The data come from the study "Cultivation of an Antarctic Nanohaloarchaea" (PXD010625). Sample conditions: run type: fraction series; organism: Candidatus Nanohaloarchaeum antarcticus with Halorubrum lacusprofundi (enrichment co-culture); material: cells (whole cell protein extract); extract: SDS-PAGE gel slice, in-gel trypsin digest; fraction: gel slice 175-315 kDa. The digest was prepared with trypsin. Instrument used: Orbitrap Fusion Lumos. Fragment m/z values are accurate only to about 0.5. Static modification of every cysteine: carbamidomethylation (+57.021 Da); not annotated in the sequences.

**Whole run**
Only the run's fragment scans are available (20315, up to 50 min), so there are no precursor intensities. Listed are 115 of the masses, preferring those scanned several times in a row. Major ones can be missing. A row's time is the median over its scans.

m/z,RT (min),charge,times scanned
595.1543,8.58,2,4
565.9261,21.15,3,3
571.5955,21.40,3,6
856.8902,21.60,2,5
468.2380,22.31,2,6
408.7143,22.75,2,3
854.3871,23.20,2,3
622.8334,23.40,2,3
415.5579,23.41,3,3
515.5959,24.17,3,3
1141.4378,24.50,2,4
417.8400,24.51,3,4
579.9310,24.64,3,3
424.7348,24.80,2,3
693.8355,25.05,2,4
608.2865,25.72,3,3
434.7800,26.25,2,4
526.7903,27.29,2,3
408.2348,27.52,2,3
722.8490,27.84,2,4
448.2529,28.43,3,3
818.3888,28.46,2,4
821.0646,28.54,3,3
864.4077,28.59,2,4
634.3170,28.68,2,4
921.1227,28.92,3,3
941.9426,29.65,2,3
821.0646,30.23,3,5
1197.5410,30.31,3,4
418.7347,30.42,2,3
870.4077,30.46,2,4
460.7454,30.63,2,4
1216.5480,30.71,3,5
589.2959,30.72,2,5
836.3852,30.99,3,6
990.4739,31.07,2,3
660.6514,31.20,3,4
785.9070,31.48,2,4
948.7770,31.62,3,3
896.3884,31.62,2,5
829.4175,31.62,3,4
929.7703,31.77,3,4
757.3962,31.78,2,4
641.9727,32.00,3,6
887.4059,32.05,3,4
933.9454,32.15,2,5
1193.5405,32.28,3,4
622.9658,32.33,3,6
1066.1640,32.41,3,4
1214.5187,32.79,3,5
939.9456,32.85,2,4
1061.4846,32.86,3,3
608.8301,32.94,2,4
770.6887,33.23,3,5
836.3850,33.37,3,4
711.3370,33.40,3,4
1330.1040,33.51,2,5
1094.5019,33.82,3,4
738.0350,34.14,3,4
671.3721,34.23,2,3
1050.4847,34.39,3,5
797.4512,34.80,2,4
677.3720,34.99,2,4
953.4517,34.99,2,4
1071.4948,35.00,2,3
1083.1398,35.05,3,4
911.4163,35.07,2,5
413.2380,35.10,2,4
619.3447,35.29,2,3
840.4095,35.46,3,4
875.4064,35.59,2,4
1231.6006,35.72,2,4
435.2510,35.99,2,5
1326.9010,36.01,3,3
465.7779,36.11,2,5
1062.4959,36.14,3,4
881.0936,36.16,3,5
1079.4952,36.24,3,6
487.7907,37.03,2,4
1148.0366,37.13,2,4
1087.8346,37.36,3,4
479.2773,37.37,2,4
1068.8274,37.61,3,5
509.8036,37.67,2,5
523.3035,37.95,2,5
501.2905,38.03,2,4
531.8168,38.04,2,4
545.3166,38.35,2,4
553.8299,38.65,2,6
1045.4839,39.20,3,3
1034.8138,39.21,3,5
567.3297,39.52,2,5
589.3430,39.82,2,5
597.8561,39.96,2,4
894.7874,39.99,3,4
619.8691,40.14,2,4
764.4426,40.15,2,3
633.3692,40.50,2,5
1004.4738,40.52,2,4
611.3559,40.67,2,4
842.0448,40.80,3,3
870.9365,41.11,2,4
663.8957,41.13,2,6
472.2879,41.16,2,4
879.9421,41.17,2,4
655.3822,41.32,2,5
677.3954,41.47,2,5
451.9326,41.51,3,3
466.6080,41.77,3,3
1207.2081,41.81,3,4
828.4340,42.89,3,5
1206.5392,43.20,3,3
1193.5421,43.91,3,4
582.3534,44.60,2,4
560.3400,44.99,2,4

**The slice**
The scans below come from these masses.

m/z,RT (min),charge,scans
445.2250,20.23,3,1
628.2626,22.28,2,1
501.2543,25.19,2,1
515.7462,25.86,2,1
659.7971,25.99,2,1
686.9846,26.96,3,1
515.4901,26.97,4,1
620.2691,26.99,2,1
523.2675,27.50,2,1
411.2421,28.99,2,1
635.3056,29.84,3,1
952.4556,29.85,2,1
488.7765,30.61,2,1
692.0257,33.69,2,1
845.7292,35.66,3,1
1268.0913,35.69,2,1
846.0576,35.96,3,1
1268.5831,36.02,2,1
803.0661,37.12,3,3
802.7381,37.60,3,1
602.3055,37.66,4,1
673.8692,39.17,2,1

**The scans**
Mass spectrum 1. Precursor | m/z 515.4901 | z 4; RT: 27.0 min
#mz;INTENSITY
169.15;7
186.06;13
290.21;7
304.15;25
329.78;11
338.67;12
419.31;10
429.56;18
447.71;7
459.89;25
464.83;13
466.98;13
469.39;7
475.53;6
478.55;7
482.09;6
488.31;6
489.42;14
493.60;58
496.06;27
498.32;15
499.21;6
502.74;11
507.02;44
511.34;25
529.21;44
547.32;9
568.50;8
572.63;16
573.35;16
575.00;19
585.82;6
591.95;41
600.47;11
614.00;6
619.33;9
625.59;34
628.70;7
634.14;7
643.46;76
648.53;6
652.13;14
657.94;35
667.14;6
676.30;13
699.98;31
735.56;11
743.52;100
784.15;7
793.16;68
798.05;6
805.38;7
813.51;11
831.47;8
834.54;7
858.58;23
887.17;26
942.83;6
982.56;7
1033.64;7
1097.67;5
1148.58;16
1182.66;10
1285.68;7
Explained peaks:
y2 +ER: 304.15
y3 +D: 419.31
y4 +K: 547.32
y5 +E: 676.30
y5²⁺: 338.67
y6 +E: 805.38
y7²⁺ +L: 459.89
y8 +D: 1033.64
y9 +D: 1148.58
y9²⁺: 575.00
y10 +H: 1285.68
y10²⁺: 643.46
y10³⁺: 429.56
y11²⁺ +L: 699.98
y11³⁺: 466.98
y12²⁺ +S: 743.52
y12³⁺: 496.06
y13²⁺ +V: 793.16
y13³⁺: 529.21
y14²⁺ +M: 858.58
y14³⁺: 572.63
y15²⁺ +G: 887.17
y15³⁺: 591.95
y16³⁺ +T: 625.59
b2 +AN: 186.06
b17²⁺: 942.83
b2-NH3: 169.15
precursor-H2O⁴⁺: 511.34
Top hit: ANTGMVSLHDDLEEKDER
Certainty: 0.99

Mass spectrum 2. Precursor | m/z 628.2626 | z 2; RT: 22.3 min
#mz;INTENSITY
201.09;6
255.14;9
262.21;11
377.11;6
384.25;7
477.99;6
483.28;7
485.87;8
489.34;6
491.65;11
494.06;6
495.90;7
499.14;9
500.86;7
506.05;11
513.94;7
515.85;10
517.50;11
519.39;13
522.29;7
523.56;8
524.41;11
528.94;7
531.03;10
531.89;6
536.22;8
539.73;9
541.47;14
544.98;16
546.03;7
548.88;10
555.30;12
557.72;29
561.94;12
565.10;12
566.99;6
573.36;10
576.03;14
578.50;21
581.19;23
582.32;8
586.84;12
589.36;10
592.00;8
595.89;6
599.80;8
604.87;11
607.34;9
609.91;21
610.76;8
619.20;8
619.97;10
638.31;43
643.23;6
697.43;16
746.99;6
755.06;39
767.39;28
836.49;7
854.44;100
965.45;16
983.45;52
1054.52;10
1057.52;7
Explained peaks:
y2 +SR: 262.21
y3 +D: 377.11
y4 +F: 524.41
y5 +G: 581.19
y6 +G: 638.31
y7 +E: 767.39
y8 +S: 854.44
y9 +E: 983.45
y10 +A: 1054.52
y12²⁺ +GS: 599.80
b6: 489.34
y8-H2O: 836.49
y9-H2O: 965.45
y9-H2O²⁺: 483.28
b4-H2O: 255.14
precursor-H2O²⁺: 619.20
y5 M+1: 582.32
Top hit: GGSAESEGGFDSR
Certainty: 0.99

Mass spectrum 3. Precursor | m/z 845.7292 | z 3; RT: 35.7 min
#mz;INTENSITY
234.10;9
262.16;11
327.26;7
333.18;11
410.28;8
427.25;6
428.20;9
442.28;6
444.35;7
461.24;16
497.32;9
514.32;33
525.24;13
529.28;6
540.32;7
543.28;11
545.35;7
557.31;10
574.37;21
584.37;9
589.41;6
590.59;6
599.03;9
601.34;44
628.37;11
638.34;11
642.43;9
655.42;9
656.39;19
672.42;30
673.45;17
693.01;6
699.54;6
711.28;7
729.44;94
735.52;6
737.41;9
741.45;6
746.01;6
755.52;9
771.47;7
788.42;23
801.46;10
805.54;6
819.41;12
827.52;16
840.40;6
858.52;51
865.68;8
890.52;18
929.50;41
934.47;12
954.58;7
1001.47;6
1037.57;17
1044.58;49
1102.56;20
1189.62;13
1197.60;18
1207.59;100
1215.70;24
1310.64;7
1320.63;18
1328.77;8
Explained peaks:
y5: 514.32
y6 +S: 601.34
y7 +A: 672.42
y8 +G: 729.44
y9 +E: 858.52
y10 +A: 929.50
y11 +D: 1044.58
y12 +Y: 1207.59
y13 +I: 1320.63
b2 +NF: 262.16
b3 +A: 333.18
b4 +Q: 461.24
b5 +L: 574.37
b7 +VD: 788.42
b11: 1215.70
b12 +I: 1328.77
y5-NH3: 497.32
y6-NH3: 584.37
y12-H2O: 1189.62
y17-H2O²⁺: 865.68
b5-NH3: 557.31
b7-NH3: 771.47
b11-H2O: 1197.60
b12-H2O: 1310.64
b13-H2O²⁺: 737.41
a2: 234.10
b6-H2O or y7-NH3: 655.42
Top hit: NFAQLVDPDNTIYDAEGASPNGAR
Certainty: 0.99

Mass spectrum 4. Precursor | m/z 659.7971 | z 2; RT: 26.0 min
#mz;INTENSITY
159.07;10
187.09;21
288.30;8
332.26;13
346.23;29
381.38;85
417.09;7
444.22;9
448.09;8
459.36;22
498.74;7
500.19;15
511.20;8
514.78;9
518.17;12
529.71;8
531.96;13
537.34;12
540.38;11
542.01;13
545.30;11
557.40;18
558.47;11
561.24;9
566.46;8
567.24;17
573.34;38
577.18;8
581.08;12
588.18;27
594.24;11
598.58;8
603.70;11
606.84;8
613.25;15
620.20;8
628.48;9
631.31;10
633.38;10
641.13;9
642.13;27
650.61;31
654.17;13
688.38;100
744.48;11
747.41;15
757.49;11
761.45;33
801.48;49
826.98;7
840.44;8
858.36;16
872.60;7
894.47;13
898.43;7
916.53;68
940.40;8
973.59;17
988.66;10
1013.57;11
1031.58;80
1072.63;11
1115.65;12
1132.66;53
Explained peaks:
y3 +GNR: 346.23
y4 +L: 459.36
y5 +N: 573.34
y6 +D: 688.38
y7 +I: 801.48
y8 +D: 916.53
y9 +D: 1031.58
y10 +T: 1132.66
b2 +GE: 187.09
b3 +T: 288.30
b5 +DD: 518.17
b6 +I: 631.31
b9 +DNL: 973.59
y8-H2O: 898.43
y9-H2O: 1013.57
b5-H2O: 500.19
b6-H2O: 613.25
a2: 159.07
precursor-H2O²⁺: 650.61
Top hit: GETDDIDNLGNR
Certainty: 0.99

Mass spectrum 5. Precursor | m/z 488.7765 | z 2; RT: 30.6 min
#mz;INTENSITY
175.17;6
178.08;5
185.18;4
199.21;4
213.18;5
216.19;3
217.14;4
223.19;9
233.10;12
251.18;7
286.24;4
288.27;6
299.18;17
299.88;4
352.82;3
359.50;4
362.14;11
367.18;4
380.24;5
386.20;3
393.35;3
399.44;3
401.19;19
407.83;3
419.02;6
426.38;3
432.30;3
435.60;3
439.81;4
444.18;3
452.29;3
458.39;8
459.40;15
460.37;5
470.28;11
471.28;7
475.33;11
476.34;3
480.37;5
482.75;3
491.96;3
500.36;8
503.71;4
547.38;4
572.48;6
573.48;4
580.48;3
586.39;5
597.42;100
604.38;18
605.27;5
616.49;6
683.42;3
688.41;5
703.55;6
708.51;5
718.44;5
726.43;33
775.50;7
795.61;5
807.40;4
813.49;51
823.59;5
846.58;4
Explained peaks:
y1 +R: 175.17
y2 +L: 288.27
y3 +L: 401.19
y4 +V: 500.36
y5 +P: 597.42
y5²⁺: 299.18
y6 +E: 726.43
y7 +S: 813.49
b2 +YS: 251.18
b3 +E: 380.24
y6-H2O: 708.51
b2-H2O: 233.10
b3-H2O: 362.14
a2: 223.19
Top hit: YSEPVLLR
Certainty: 0.75
Competing matches: YSEPVLIR 0.25

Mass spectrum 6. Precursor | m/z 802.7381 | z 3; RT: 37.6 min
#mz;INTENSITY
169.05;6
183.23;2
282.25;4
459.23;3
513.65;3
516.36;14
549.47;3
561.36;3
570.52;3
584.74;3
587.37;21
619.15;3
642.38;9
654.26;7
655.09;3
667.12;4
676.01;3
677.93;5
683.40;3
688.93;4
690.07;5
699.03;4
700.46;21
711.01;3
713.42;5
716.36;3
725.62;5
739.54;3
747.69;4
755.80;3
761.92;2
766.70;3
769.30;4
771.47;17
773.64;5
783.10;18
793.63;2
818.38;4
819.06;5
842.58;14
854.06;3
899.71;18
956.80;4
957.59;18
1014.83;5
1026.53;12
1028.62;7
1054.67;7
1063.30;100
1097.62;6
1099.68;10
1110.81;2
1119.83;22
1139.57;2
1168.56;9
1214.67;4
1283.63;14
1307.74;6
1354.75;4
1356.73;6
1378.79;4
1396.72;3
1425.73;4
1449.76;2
Explained peaks:
y4: 459.23
y5 +G: 516.36
y6 +A: 587.37
y7 +L: 700.46
y8 +A: 771.47
y9 +A: 842.58
y10 +D: 957.59
y11 +A: 1028.62
y12 +A: 1099.68
y13 +D: 1214.67
y15 +AA: 1356.73
y19²⁺: 899.71
y22²⁺ +PDD: 1063.30
y23²⁺ +L: 1119.83
y24²⁺ +P: 1168.56
b2 +AP: 169.05
b3 +L: 282.25
b13: 1307.74
b14 +A: 1378.79
b14²⁺: 690.07
b15 +A: 1449.76
b15²⁺: 725.62
b16²⁺ +D: 783.10
b17²⁺ +A: 818.38
b18²⁺ +A: 854.06
Top hit: APLPDDVRADAADAADAALAGLNGR
Certainty: 0.99

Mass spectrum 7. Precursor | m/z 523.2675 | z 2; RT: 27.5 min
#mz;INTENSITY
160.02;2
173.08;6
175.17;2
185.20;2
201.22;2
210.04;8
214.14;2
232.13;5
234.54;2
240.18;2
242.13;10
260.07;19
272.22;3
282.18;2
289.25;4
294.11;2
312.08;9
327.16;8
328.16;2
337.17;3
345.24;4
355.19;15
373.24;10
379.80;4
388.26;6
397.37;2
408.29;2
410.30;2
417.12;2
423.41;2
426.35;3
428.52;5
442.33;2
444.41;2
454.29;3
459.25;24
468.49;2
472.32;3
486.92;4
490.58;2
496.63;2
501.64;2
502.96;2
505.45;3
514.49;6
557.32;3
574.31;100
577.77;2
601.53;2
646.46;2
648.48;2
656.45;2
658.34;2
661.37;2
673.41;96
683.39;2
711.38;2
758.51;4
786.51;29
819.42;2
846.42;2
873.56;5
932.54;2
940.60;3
Explained peaks:
y1 +R: 175.17
y2 +N: 289.25
y3 +V: 388.26
y4 +A: 459.25
y5 +D: 574.31
y6 +V: 673.41
y7 +L: 786.51
y8 +S: 873.56
b2 +DG: 173.08
b3 +S: 260.07
b4 +L: 373.24
b5 +V: 472.32
b7 +DA: 658.34
y2-NH3: 272.22
y5-NH3: 557.32
b3-H2O: 242.13
b4-H2O: 355.19
b5-H2O: 454.29
a3: 232.13
a4: 345.24
Top hit: DGSLVDAVNR
Certainty: 0.99

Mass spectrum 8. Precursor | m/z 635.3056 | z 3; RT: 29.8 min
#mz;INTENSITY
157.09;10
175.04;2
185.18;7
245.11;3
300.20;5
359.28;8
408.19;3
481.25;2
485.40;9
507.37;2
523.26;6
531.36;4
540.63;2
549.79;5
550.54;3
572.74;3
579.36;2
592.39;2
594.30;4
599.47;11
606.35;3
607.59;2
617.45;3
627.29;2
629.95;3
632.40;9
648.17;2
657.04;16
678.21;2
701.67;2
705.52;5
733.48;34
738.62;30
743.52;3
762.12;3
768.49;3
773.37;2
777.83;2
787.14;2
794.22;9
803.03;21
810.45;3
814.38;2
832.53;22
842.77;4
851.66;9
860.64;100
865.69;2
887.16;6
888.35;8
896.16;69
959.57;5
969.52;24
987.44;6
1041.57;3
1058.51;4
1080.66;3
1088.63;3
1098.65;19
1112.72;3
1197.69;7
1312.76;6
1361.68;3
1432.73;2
Explained peaks:
y1 +R: 175.04
y3 +AL: 359.28
y5 +GD: 531.36
y6 +T: 632.40
y7 +T: 733.48
y8 +V: 832.53
y9 +H: 969.52
y9²⁺: 485.40
y10 +E: 1098.65
y10²⁺: 549.79
y11 +V: 1197.69
y11²⁺: 599.47
y12 +D: 1312.76
y12²⁺: 657.04
y13²⁺ +Y: 738.62
y14²⁺ +E: 803.03
y15²⁺ +D: 860.64
y16²⁺ +A: 896.16
b2 +LA: 185.18
b3 +D: 300.20
b5 +EY: 592.39
y14-H2O²⁺: 794.22
y15-H2O²⁺: 851.66
y1-H2O or a2: 157.09
Top hit: LADEYDVEHVTTGDALR
Certainty: 0.99

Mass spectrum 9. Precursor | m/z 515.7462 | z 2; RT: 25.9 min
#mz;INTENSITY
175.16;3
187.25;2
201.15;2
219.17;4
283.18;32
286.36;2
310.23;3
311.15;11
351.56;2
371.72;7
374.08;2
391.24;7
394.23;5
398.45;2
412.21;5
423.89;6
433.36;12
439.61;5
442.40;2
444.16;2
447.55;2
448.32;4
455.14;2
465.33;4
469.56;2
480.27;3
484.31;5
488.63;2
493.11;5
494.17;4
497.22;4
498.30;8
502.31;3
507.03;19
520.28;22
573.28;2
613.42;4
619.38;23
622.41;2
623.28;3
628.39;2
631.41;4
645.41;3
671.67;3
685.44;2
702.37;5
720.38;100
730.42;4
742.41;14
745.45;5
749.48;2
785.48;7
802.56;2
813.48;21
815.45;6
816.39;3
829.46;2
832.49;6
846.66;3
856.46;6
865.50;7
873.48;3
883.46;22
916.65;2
Explained peaks:
y1 +R: 175.16
y3 +SE: 391.24
y4 +E: 520.28
y5 +V: 619.38
y5²⁺: 310.23
y6 +T: 720.38
y7 +Y: 883.46
b2 +FY: 311.15
b3 +T: 412.21
b7: 856.46
y4-H2O: 502.31
y6-H2O: 702.37
y7-H2O: 865.50
y7-H2O²⁺: 433.36
b3-H2O: 394.23
b5-H2O: 622.41
a2: 283.18
precursor-H2O²⁺: 507.03
Top hit: FYTVESER
Certainty: 0.95

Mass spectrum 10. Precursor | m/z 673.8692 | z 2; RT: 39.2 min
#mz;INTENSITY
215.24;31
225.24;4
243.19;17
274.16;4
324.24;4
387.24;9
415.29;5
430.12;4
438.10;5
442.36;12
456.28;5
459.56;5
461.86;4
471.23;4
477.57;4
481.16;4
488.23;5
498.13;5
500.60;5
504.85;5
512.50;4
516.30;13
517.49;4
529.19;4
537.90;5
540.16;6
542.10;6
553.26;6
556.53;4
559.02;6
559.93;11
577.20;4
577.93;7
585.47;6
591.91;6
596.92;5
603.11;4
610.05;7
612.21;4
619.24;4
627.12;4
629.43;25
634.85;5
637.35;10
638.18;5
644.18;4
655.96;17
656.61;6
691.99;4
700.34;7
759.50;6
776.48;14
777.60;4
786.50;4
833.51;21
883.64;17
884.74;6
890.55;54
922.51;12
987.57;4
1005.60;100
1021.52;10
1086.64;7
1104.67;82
Explained peaks:
y2 +VR: 274.16
y3 +L: 387.24
y4 +E: 516.30
y5 +L: 629.43
y6 +F: 776.48
y7 +G: 833.51
y8 +G: 890.55
y9 +D: 1005.60
y10 +V: 1104.67
b2 +EI: 243.19
y6-NH3: 759.50
y9-H2O: 987.57
y10-H2O: 1086.64
b2-H2O: 225.24
b3-H2O: 324.24
b6-H2O: 553.26
b7-H2O: 700.34
a2: 215.24
y4 M+1: 517.49
y6 M+1: 777.60
Top hit: EIVDGGFLELVR
Certainty: 0.99

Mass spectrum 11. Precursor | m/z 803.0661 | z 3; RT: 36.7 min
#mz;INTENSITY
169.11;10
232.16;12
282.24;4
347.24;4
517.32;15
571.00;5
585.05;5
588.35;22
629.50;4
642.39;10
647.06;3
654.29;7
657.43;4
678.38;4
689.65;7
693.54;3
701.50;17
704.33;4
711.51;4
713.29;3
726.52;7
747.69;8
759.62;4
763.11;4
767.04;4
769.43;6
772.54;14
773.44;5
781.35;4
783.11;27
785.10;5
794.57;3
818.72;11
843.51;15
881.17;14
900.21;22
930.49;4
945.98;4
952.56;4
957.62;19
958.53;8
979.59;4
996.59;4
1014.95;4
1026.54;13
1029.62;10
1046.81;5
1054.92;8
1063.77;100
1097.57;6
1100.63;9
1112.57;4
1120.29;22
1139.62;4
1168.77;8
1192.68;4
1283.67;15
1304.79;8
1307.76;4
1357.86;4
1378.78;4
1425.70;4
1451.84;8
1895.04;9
Against scan 6, the neutral mass is about 0.98 Da heavier. Shared peaks include scan 6's b13, b14, b16²⁺, b17²⁺, y19²⁺, y22²⁺, y23²⁺ and y24²⁺.
Explained peaks:
y2 +GR: 232.16
y3 +N[Deamidated]: 347.24
y5 +GL: 517.32
y6 +A: 588.35
y7 +L: 701.50
y9 +AA: 843.51
y11 +AD: 1029.62
y12 +A: 1100.63
y15 +AAD: 1357.86
y19²⁺: 900.21
y20²⁺ +D: 957.62
y21²⁺ +D: 1014.95
y22²⁺ +P: 1063.77
y23²⁺ +L: 1120.29
y24²⁺ +P: 1168.77
b2 +AP: 169.11
b3 +L: 282.24
b12: 1192.68
b13 +D: 1307.76
b13²⁺: 654.29
b14 +A: 1378.78
b16²⁺ +AD: 783.11
b17²⁺ +A: 818.72
b20²⁺ +ALA: 945.98
y8 or y17²⁺: 772.54
y22-H2O²⁺ or y22-NH3²⁺: 1054.92
Top hit: APLPDDVRADAADAADAALAGLN[Deamidated]GR
Certainty: 0.99

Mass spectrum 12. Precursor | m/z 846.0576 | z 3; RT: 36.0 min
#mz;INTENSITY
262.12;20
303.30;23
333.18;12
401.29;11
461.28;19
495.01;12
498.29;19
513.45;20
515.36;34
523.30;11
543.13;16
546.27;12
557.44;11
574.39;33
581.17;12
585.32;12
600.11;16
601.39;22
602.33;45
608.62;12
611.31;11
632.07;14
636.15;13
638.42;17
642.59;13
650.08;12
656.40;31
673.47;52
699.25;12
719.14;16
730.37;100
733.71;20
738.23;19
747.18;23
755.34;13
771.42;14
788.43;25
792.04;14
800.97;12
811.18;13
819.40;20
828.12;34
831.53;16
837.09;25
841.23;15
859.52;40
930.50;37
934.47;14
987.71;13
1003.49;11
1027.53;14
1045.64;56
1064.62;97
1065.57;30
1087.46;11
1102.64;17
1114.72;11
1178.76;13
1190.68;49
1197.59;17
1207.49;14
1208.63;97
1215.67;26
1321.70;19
Relative to scan 3, the neutral mass is about 0.99 Da heavier. Recurring here: that scan's b2, b3, b4, b5, b7 and b11.
Explained peaks:
y3 +GAR: 303.30
y5 +PN[Deamidated]: 515.36
y6 +S: 602.33
y8 +GA: 730.37
y9 +E: 859.52
y10 +A: 930.50
y11 +D: 1045.64
y11²⁺: 523.30
y12 +Y: 1208.63
y13 +I: 1321.70
y21²⁺: 1102.64
b2 +NF: 262.12
b3 +A: 333.18
b4 +Q: 461.28
b5 +L: 574.39
b7 +VD: 788.43
b10 +PDN: 1114.72
b11 +T: 1215.67
y4-NH3: 401.29
y5-NH3: 498.29
y6-NH3: 585.32
y11-H2O: 1027.53
b7-NH3: 771.42
b11-H2O: 1197.59
y7 or b6: 673.47
Top hit: NFAQLVDPDNTIYDAEGASPN[Deamidated]GAR
Certainty: 0.95

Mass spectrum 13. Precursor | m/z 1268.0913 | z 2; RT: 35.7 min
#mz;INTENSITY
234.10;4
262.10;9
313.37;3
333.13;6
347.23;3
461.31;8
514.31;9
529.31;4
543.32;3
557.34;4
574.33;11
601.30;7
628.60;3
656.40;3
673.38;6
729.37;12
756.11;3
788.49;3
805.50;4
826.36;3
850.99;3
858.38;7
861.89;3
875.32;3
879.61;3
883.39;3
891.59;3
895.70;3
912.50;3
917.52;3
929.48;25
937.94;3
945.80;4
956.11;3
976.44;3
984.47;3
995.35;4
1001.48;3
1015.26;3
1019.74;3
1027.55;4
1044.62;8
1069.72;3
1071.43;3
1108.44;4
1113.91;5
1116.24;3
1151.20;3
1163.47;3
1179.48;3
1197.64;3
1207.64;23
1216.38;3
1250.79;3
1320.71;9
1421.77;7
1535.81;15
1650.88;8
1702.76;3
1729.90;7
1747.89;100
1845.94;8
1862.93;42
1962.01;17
Same neutral mass as scan 3, in a different charge state and at about the same time. Shared peaks include scan 3's y5, y6, y8, y9, y10, y11, y12 and y13.
Explained peaks:
y5: 514.31
y6 +S: 601.30
y8 +GA: 729.37
y9 +E: 858.38
y10 +A: 929.48
y11 +D: 1044.62
y12 +Y: 1207.64
y13 +I: 1320.71
y14 +T: 1421.77
y15 +N: 1535.81
y16 +D: 1650.88
y17 +P: 1747.89
y18 +D: 1862.93
y19 +V: 1962.01
b2 +NF: 262.10
b3 +A: 333.13
b4 +Q: 461.31
b5 +L: 574.33
b6 +V: 673.38
b7 +D: 788.49
y10-NH3: 912.50
y11-NH3: 1027.55
y17-H2O: 1729.90
b5-NH3: 557.34
b6-NH3: 656.40
b11-H2O: 1197.64
a2: 234.10
Top hit: NFAQLVDPDNTIYDAEGASPNGAR
Certainty: 0.99

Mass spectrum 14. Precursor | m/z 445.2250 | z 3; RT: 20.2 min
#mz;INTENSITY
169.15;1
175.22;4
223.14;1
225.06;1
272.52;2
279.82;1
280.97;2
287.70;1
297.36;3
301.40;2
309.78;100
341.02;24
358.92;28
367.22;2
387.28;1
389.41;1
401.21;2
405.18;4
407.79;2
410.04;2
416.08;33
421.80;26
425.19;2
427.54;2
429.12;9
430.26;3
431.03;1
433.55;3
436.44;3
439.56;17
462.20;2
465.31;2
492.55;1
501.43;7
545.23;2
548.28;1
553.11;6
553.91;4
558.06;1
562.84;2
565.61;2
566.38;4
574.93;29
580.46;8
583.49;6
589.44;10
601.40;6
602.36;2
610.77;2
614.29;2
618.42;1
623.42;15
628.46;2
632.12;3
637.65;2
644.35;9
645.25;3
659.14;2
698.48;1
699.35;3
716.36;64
Explained peaks:
y1 +R: 175.22
y3 +TE: 405.18
y5²⁺ +GR: 309.78
y6²⁺ +D: 367.22
y10²⁺: 632.12
y10³⁺: 421.80
b5: 601.40
b6 +D: 716.36
b6²⁺: 358.92
b10²⁺: 580.46
precursor-H2O³⁺: 439.56
b5 M+1: 602.36
Top hit: APFERDGRTER
Certainty: 0.99

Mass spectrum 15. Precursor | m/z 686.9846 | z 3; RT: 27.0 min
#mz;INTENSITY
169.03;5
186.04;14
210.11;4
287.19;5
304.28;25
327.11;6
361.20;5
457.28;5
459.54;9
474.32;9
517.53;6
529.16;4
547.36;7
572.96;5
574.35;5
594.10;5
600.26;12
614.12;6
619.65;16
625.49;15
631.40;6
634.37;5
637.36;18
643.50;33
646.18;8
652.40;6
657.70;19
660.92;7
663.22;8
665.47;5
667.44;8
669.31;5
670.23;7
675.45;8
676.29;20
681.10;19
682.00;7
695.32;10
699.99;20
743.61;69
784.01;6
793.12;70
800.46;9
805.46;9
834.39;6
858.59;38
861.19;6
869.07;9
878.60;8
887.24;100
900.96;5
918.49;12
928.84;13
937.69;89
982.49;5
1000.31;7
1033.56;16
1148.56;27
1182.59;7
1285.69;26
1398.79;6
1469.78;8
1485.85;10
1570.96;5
The same neutral mass as scan 1, at another charge and at about the same time. Recurring here: scan 1's y10²⁺, y11²⁺, y12²⁺, y13²⁺, y14²⁺, y14³⁺, y15²⁺ and y16³⁺.
Explained peaks:
y2 +ER: 304.28
y3²⁺ +D: 210.11
y4 +K: 547.36
y5 +E: 676.29
y6 +E: 805.46
y7 +L: 918.49
y8 +D: 1033.56
y8²⁺: 517.53
y9 +D: 1148.56
y10 +H: 1285.69
y10²⁺: 643.50
y11 +L: 1398.79
y11²⁺: 699.99
y12 +S: 1485.85
y12²⁺: 743.61
y13²⁺ +V: 793.12
y14²⁺ +M: 858.59
y14³⁺: 572.96
y15²⁺ +G: 887.24
y16²⁺ +T: 937.69
y16³⁺: 625.49
b2 +AN: 186.04
b6: 574.35
y10-H2O²⁺: 634.37
y13-H2O²⁺: 784.01
b4-NH3: 327.11
b5-H2O: 457.28
y17-H2O³⁺ or y17-NH3³⁺: 657.70
y16-H2O²⁺ or y16-NH3²⁺: 928.84
precursor-H2O³⁺: 681.10
Top hit: ANTGMVSLHDDLEEKDER
Certainty: 0.99

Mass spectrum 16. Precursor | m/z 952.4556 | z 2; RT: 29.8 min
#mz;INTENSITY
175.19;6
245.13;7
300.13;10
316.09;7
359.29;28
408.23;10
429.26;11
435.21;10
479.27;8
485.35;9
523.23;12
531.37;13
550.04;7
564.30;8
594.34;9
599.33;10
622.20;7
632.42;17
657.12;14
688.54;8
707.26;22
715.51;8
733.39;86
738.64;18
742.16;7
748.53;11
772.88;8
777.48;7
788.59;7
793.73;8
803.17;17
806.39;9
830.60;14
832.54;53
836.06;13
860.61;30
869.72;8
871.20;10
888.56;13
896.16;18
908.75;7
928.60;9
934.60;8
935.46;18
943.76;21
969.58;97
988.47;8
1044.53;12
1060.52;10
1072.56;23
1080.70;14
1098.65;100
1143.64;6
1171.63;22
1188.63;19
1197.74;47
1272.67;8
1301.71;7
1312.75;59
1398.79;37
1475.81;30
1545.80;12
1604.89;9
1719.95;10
Same neutral mass as scan 8, in a different charge state and at about the same time. The peaks in common include scan 8's y11, y11²⁺, y12, y12²⁺, y13²⁺, y14²⁺, y15²⁺ and y16²⁺.
Explained peaks:
y1 +R: 175.19
y3 +AL: 359.29
y5 +GD: 531.37
y6 +T: 632.42
y7 +T: 733.39
y8 +V: 832.54
y9 +H: 969.58
y9²⁺: 485.35
y10 +E: 1098.65
y10²⁺: 550.04
y11 +V: 1197.74
y11²⁺: 599.33
y12 +D: 1312.75
y12²⁺: 657.12
y13 +Y: 1475.81
y13²⁺: 738.64
y14 +E: 1604.89
y14²⁺: 803.17
y15 +D: 1719.95
y15²⁺: 860.61
y16²⁺ +A: 896.16
b3 +LAD: 300.13
b4 +E: 429.26
b6 +YD: 707.26
b7 +V: 806.39
b8 +E: 935.46
b9 +H: 1072.56
b10 +V: 1171.63
b11 +T: 1272.67
b14 +TGD: 1545.80
y7-H2O: 715.51
y10-H2O: 1080.70
b7-H2O: 788.59
a5: 564.30
a9: 1044.53
a10: 1143.64
precursor-H2O²⁺: 943.76
Top hit: LADEYDVEHVTTGDALR
Certainty: 0.99

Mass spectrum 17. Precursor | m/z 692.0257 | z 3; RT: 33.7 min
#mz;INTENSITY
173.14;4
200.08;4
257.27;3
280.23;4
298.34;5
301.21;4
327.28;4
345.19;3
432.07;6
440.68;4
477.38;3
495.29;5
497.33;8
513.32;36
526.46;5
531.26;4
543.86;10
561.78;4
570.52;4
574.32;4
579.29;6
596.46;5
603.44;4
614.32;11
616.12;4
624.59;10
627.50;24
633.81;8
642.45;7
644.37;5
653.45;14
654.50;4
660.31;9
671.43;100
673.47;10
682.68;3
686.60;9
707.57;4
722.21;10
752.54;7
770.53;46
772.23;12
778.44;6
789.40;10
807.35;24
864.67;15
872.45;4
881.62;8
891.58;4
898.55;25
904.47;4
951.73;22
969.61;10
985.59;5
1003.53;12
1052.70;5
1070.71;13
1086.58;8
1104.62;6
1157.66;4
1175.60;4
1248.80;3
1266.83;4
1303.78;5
Explained peaks:
y3 +AVR: 345.19
y3²⁺: 173.14
y5 +PA: 513.32
y6 +T: 614.32
y7 +G: 671.43
y8 +V: 770.53
y9 +Q: 898.55
y10 +A: 969.61
y11 +T: 1070.71
y13 +PV: 1266.83
y13²⁺: 633.81
y14²⁺ +F: 707.57
b5: 432.07
b6 +V: 531.26
b7 +E: 660.31
b8 +F: 807.35
b9 +P: 904.47
b10 +V: 1003.53
b11 +T: 1104.62
b12 +A: 1175.60
b13 +Q: 1303.78
y3-H2O: 327.28
y5-H2O: 495.29
y6-H2O: 596.46
y7-H2O: 653.45
y8-H2O: 752.54
b8-H2O: 789.40
b10-H2O: 985.59
b11-H2O: 1086.58
b11-H2O²⁺: 543.86
b12-H2O: 1157.66
b12-H2O²⁺: 579.29
b19-H2O²⁺: 891.58
y15²⁺ or b16-H2O²⁺: 772.23
y7-H2O M+1: 654.50
Top hit: ADGSTVEFPVTAQVGTPAAVR via the M+1 peak
Certainty: 0.99

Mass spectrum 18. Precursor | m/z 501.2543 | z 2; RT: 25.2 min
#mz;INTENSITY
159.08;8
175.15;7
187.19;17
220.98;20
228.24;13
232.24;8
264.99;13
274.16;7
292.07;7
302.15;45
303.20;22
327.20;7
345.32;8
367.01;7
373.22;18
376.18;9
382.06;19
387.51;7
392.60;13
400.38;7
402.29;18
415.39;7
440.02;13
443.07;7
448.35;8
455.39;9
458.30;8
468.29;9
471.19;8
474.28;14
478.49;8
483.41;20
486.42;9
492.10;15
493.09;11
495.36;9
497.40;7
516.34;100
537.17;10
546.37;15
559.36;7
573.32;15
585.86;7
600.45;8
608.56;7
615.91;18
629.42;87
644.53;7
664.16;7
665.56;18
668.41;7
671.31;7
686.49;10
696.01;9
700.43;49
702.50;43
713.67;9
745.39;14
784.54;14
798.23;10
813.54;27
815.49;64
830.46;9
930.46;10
Explained peaks:
y1 +R: 175.15
y2 +G: 232.24
y3 +A: 303.20
y4 +V: 402.29
y5 +N: 516.34
y6 +L: 629.42
y7 +A: 700.43
y8 +D: 815.49
y9 +D: 930.46
b2 +AD: 187.19
b3 +D: 302.15
b4 +A: 373.22
b6 +LN: 600.45
b5-H2O: 468.29
a2: 159.08
a3: 274.16
a4: 345.32
a5: 458.30
a7: 671.31
Top hit: ADDALNVAGR
Certainty: 0.99

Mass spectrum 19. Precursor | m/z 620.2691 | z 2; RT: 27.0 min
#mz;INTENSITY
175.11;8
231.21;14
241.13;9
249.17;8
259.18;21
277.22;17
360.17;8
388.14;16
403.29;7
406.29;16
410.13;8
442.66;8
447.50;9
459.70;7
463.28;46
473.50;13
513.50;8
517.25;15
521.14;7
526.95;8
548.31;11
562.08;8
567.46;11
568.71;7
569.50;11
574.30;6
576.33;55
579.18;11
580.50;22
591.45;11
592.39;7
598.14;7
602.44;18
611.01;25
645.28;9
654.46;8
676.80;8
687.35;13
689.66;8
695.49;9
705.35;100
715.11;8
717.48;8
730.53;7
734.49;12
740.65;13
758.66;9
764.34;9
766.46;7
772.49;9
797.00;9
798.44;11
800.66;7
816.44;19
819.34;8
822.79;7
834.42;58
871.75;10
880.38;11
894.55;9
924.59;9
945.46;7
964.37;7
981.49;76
Explained peaks:
y1 +R: 175.11
y3 +CQ: 463.28
y4 +I: 576.33
y5 +E: 705.35
y6 +E: 834.42
y7 +F: 981.49
b2 +EE: 259.18
b3 +F: 406.29
y5-H2O: 687.35
y6-H2O: 816.44
y7-NH3: 964.37
b2-H2O: 241.13
b3-H2O: 388.14
b4-H2O: 517.25
a2: 231.21
Top hit: EEFEEICQR
Certainty: 0.98

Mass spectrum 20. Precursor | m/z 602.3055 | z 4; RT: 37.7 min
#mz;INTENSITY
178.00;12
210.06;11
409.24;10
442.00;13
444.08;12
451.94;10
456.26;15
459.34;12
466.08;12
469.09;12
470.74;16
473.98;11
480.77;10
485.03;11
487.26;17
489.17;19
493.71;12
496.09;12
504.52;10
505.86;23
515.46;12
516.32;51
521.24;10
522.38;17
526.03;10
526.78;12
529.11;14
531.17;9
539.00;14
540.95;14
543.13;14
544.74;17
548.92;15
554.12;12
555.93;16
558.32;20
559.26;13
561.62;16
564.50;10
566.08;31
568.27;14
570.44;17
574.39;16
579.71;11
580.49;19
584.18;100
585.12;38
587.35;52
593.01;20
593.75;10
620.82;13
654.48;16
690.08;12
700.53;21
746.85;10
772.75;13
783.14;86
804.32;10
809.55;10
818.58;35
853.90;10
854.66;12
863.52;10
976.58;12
The same neutral mass as scan 6, in a different charge state and at about the same time. The peaks in common include that scan's b14²⁺, b16²⁺, b17²⁺, b18²⁺, y4, y5, y6 and y7.
Explained peaks:
y4: 459.34
y5 +G: 516.32
y6 +A: 587.35
y7 +L: 700.53
b10²⁺: 526.03
b13²⁺ +AAD: 654.48
b14²⁺ +A: 690.08
b16²⁺ +AD: 783.14
b17²⁺ +A: 818.58
b18²⁺ +A: 853.90
Top hit: APLPDDVRADAADAADAALAGLNGR
Certainty: 0.90

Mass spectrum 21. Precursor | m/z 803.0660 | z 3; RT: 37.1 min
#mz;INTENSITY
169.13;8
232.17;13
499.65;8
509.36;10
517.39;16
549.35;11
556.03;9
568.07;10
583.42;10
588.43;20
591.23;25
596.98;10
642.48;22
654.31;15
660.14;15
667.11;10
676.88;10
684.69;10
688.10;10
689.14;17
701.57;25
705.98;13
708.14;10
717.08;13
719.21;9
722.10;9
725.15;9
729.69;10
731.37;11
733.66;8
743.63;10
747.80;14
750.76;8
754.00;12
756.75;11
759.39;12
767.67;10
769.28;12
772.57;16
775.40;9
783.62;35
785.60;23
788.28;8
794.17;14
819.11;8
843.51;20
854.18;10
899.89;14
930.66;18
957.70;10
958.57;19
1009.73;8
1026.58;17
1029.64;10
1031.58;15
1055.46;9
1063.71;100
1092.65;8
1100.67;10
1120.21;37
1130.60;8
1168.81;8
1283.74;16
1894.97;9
Same precursor as scan 11 and at about the same time. Shared peaks include that scan's y9, y11, y12, y19²⁺, y20²⁺, y22²⁺, y23²⁺ and y24²⁺.
Explained peaks:
y2 +GR: 232.17
y5 +GLN[Deamidated]: 517.39
y6 +A: 588.43
y7 +L: 701.57
y8 +A: 772.57
y9 +A: 843.51
y10 +D: 958.57
y11 +A: 1029.64
y12 +A: 1100.67
y19²⁺: 899.89
y20²⁺ +D: 957.70
y22²⁺ +PD: 1063.71
y23²⁺ +L: 1120.21
y24²⁺ +P: 1168.81
b2 +AP: 169.13
b12²⁺: 596.98
b13²⁺ +D: 654.31
b18²⁺: 854.18
Top hit: APLPDDVRADAADAADAALAGLN[Deamidated]GR
Certainty: 0.95

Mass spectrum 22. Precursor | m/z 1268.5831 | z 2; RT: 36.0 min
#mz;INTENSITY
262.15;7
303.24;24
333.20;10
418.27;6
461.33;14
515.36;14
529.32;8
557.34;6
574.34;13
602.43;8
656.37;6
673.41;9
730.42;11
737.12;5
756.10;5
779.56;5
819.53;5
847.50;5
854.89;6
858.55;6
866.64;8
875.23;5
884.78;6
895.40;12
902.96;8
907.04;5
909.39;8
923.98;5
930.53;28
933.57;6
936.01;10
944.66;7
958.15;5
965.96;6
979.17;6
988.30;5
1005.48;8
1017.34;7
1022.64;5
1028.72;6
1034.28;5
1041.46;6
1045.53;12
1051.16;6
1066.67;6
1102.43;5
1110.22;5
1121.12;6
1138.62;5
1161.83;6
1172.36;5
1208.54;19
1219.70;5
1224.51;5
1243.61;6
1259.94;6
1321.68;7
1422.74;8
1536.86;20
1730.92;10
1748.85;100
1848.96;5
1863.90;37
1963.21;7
Same neutral mass as scan 12, at another charge and at about the same time. Shared peaks include scan 12's y3, y5, y6, y8, y10, y11, y12 and y13.
Explained peaks:
y3 +GAR: 303.24
y4 +N[Deamidated]: 418.27
y5 +P: 515.36
y6 +S: 602.43
y8 +GA: 730.42
y10 +AE: 930.53
y11 +D: 1045.53
y12 +Y: 1208.54
y13 +I: 1321.68
y14 +T: 1422.74
y15 +N: 1536.86
y17 +PD: 1748.85
y18 +D: 1863.90
b2 +NF: 262.15
b3 +A: 333.20
b4 +Q: 461.33
b5 +L: 574.34
y17-H2O: 1730.92
b5-NH3: 557.34
y7 or b6: 673.41
Top hit: NFAQLVDPDNTIYDAEGASPN[Deamidated]GAR
Certainty: 0.98

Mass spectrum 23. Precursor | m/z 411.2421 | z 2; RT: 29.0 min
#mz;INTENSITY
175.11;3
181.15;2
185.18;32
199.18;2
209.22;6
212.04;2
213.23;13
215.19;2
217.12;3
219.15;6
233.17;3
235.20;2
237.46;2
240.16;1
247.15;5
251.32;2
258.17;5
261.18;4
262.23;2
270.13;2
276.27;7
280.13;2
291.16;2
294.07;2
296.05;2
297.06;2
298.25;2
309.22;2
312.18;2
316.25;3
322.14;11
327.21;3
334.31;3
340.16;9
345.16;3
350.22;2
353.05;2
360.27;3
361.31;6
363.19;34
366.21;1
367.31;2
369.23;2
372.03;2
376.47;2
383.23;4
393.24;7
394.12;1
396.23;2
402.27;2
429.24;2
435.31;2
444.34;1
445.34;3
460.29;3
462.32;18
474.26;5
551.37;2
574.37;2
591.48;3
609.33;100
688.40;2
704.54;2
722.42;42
Explained peaks:
y2 +EK: 276.27
y3 +S: 363.19
y4 +V: 462.32
y5 +F: 609.33
y6 +L: 722.42
b2 +VL: 213.23
b3 +F: 360.27
y2-H2O: 258.17
y3-H2O: 345.16
y4-NH3: 445.34
a2: 185.18
precursor-H2O²⁺: 402.27
Top hit: VLFVSEK
Certainty: 0.90

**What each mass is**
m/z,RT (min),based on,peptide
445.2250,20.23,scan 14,APFERDGRTER
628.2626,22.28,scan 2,GGSAESEGGFDSR
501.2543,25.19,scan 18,ADDALNVAGR
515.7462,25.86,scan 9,FYTVESER
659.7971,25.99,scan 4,GETDDIDNLGNR
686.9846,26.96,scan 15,ANTGMVSLHDDLEEKDER
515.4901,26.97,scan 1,ANTGMVSLHDDLEEKDER
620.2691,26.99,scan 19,EEFEEICQR
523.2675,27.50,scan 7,DGSLVDAVNR
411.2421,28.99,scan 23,VLFVSEK
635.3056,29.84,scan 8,LADEYDVEHVTTGDALR
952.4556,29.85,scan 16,LADEYDVEHVTTGDALR
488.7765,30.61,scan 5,YSEPVLLR (I or L uncertain)
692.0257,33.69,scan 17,ADGSTVEFPVTAQVGTPAAVR via the M+1 peak
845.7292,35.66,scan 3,NFAQLVDPDNTIYDAEGASPNGAR
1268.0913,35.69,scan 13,NFAQLVDPDNTIYDAEGASPNGAR
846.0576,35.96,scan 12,NFAQLVDPDNTIYDAEGASPN[Deamidated]GAR
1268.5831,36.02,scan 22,NFAQLVDPDNTIYDAEGASPN[Deamidated]GAR
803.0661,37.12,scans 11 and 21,APLPDDVRADAADAADAALAGLN[Deamidated]GR
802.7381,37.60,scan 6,APLPDDVRADAADAADAALAGLNGR
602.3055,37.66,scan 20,APLPDDVRADAADAADAALAGLNGR
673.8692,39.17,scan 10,EIVDGGFLELVR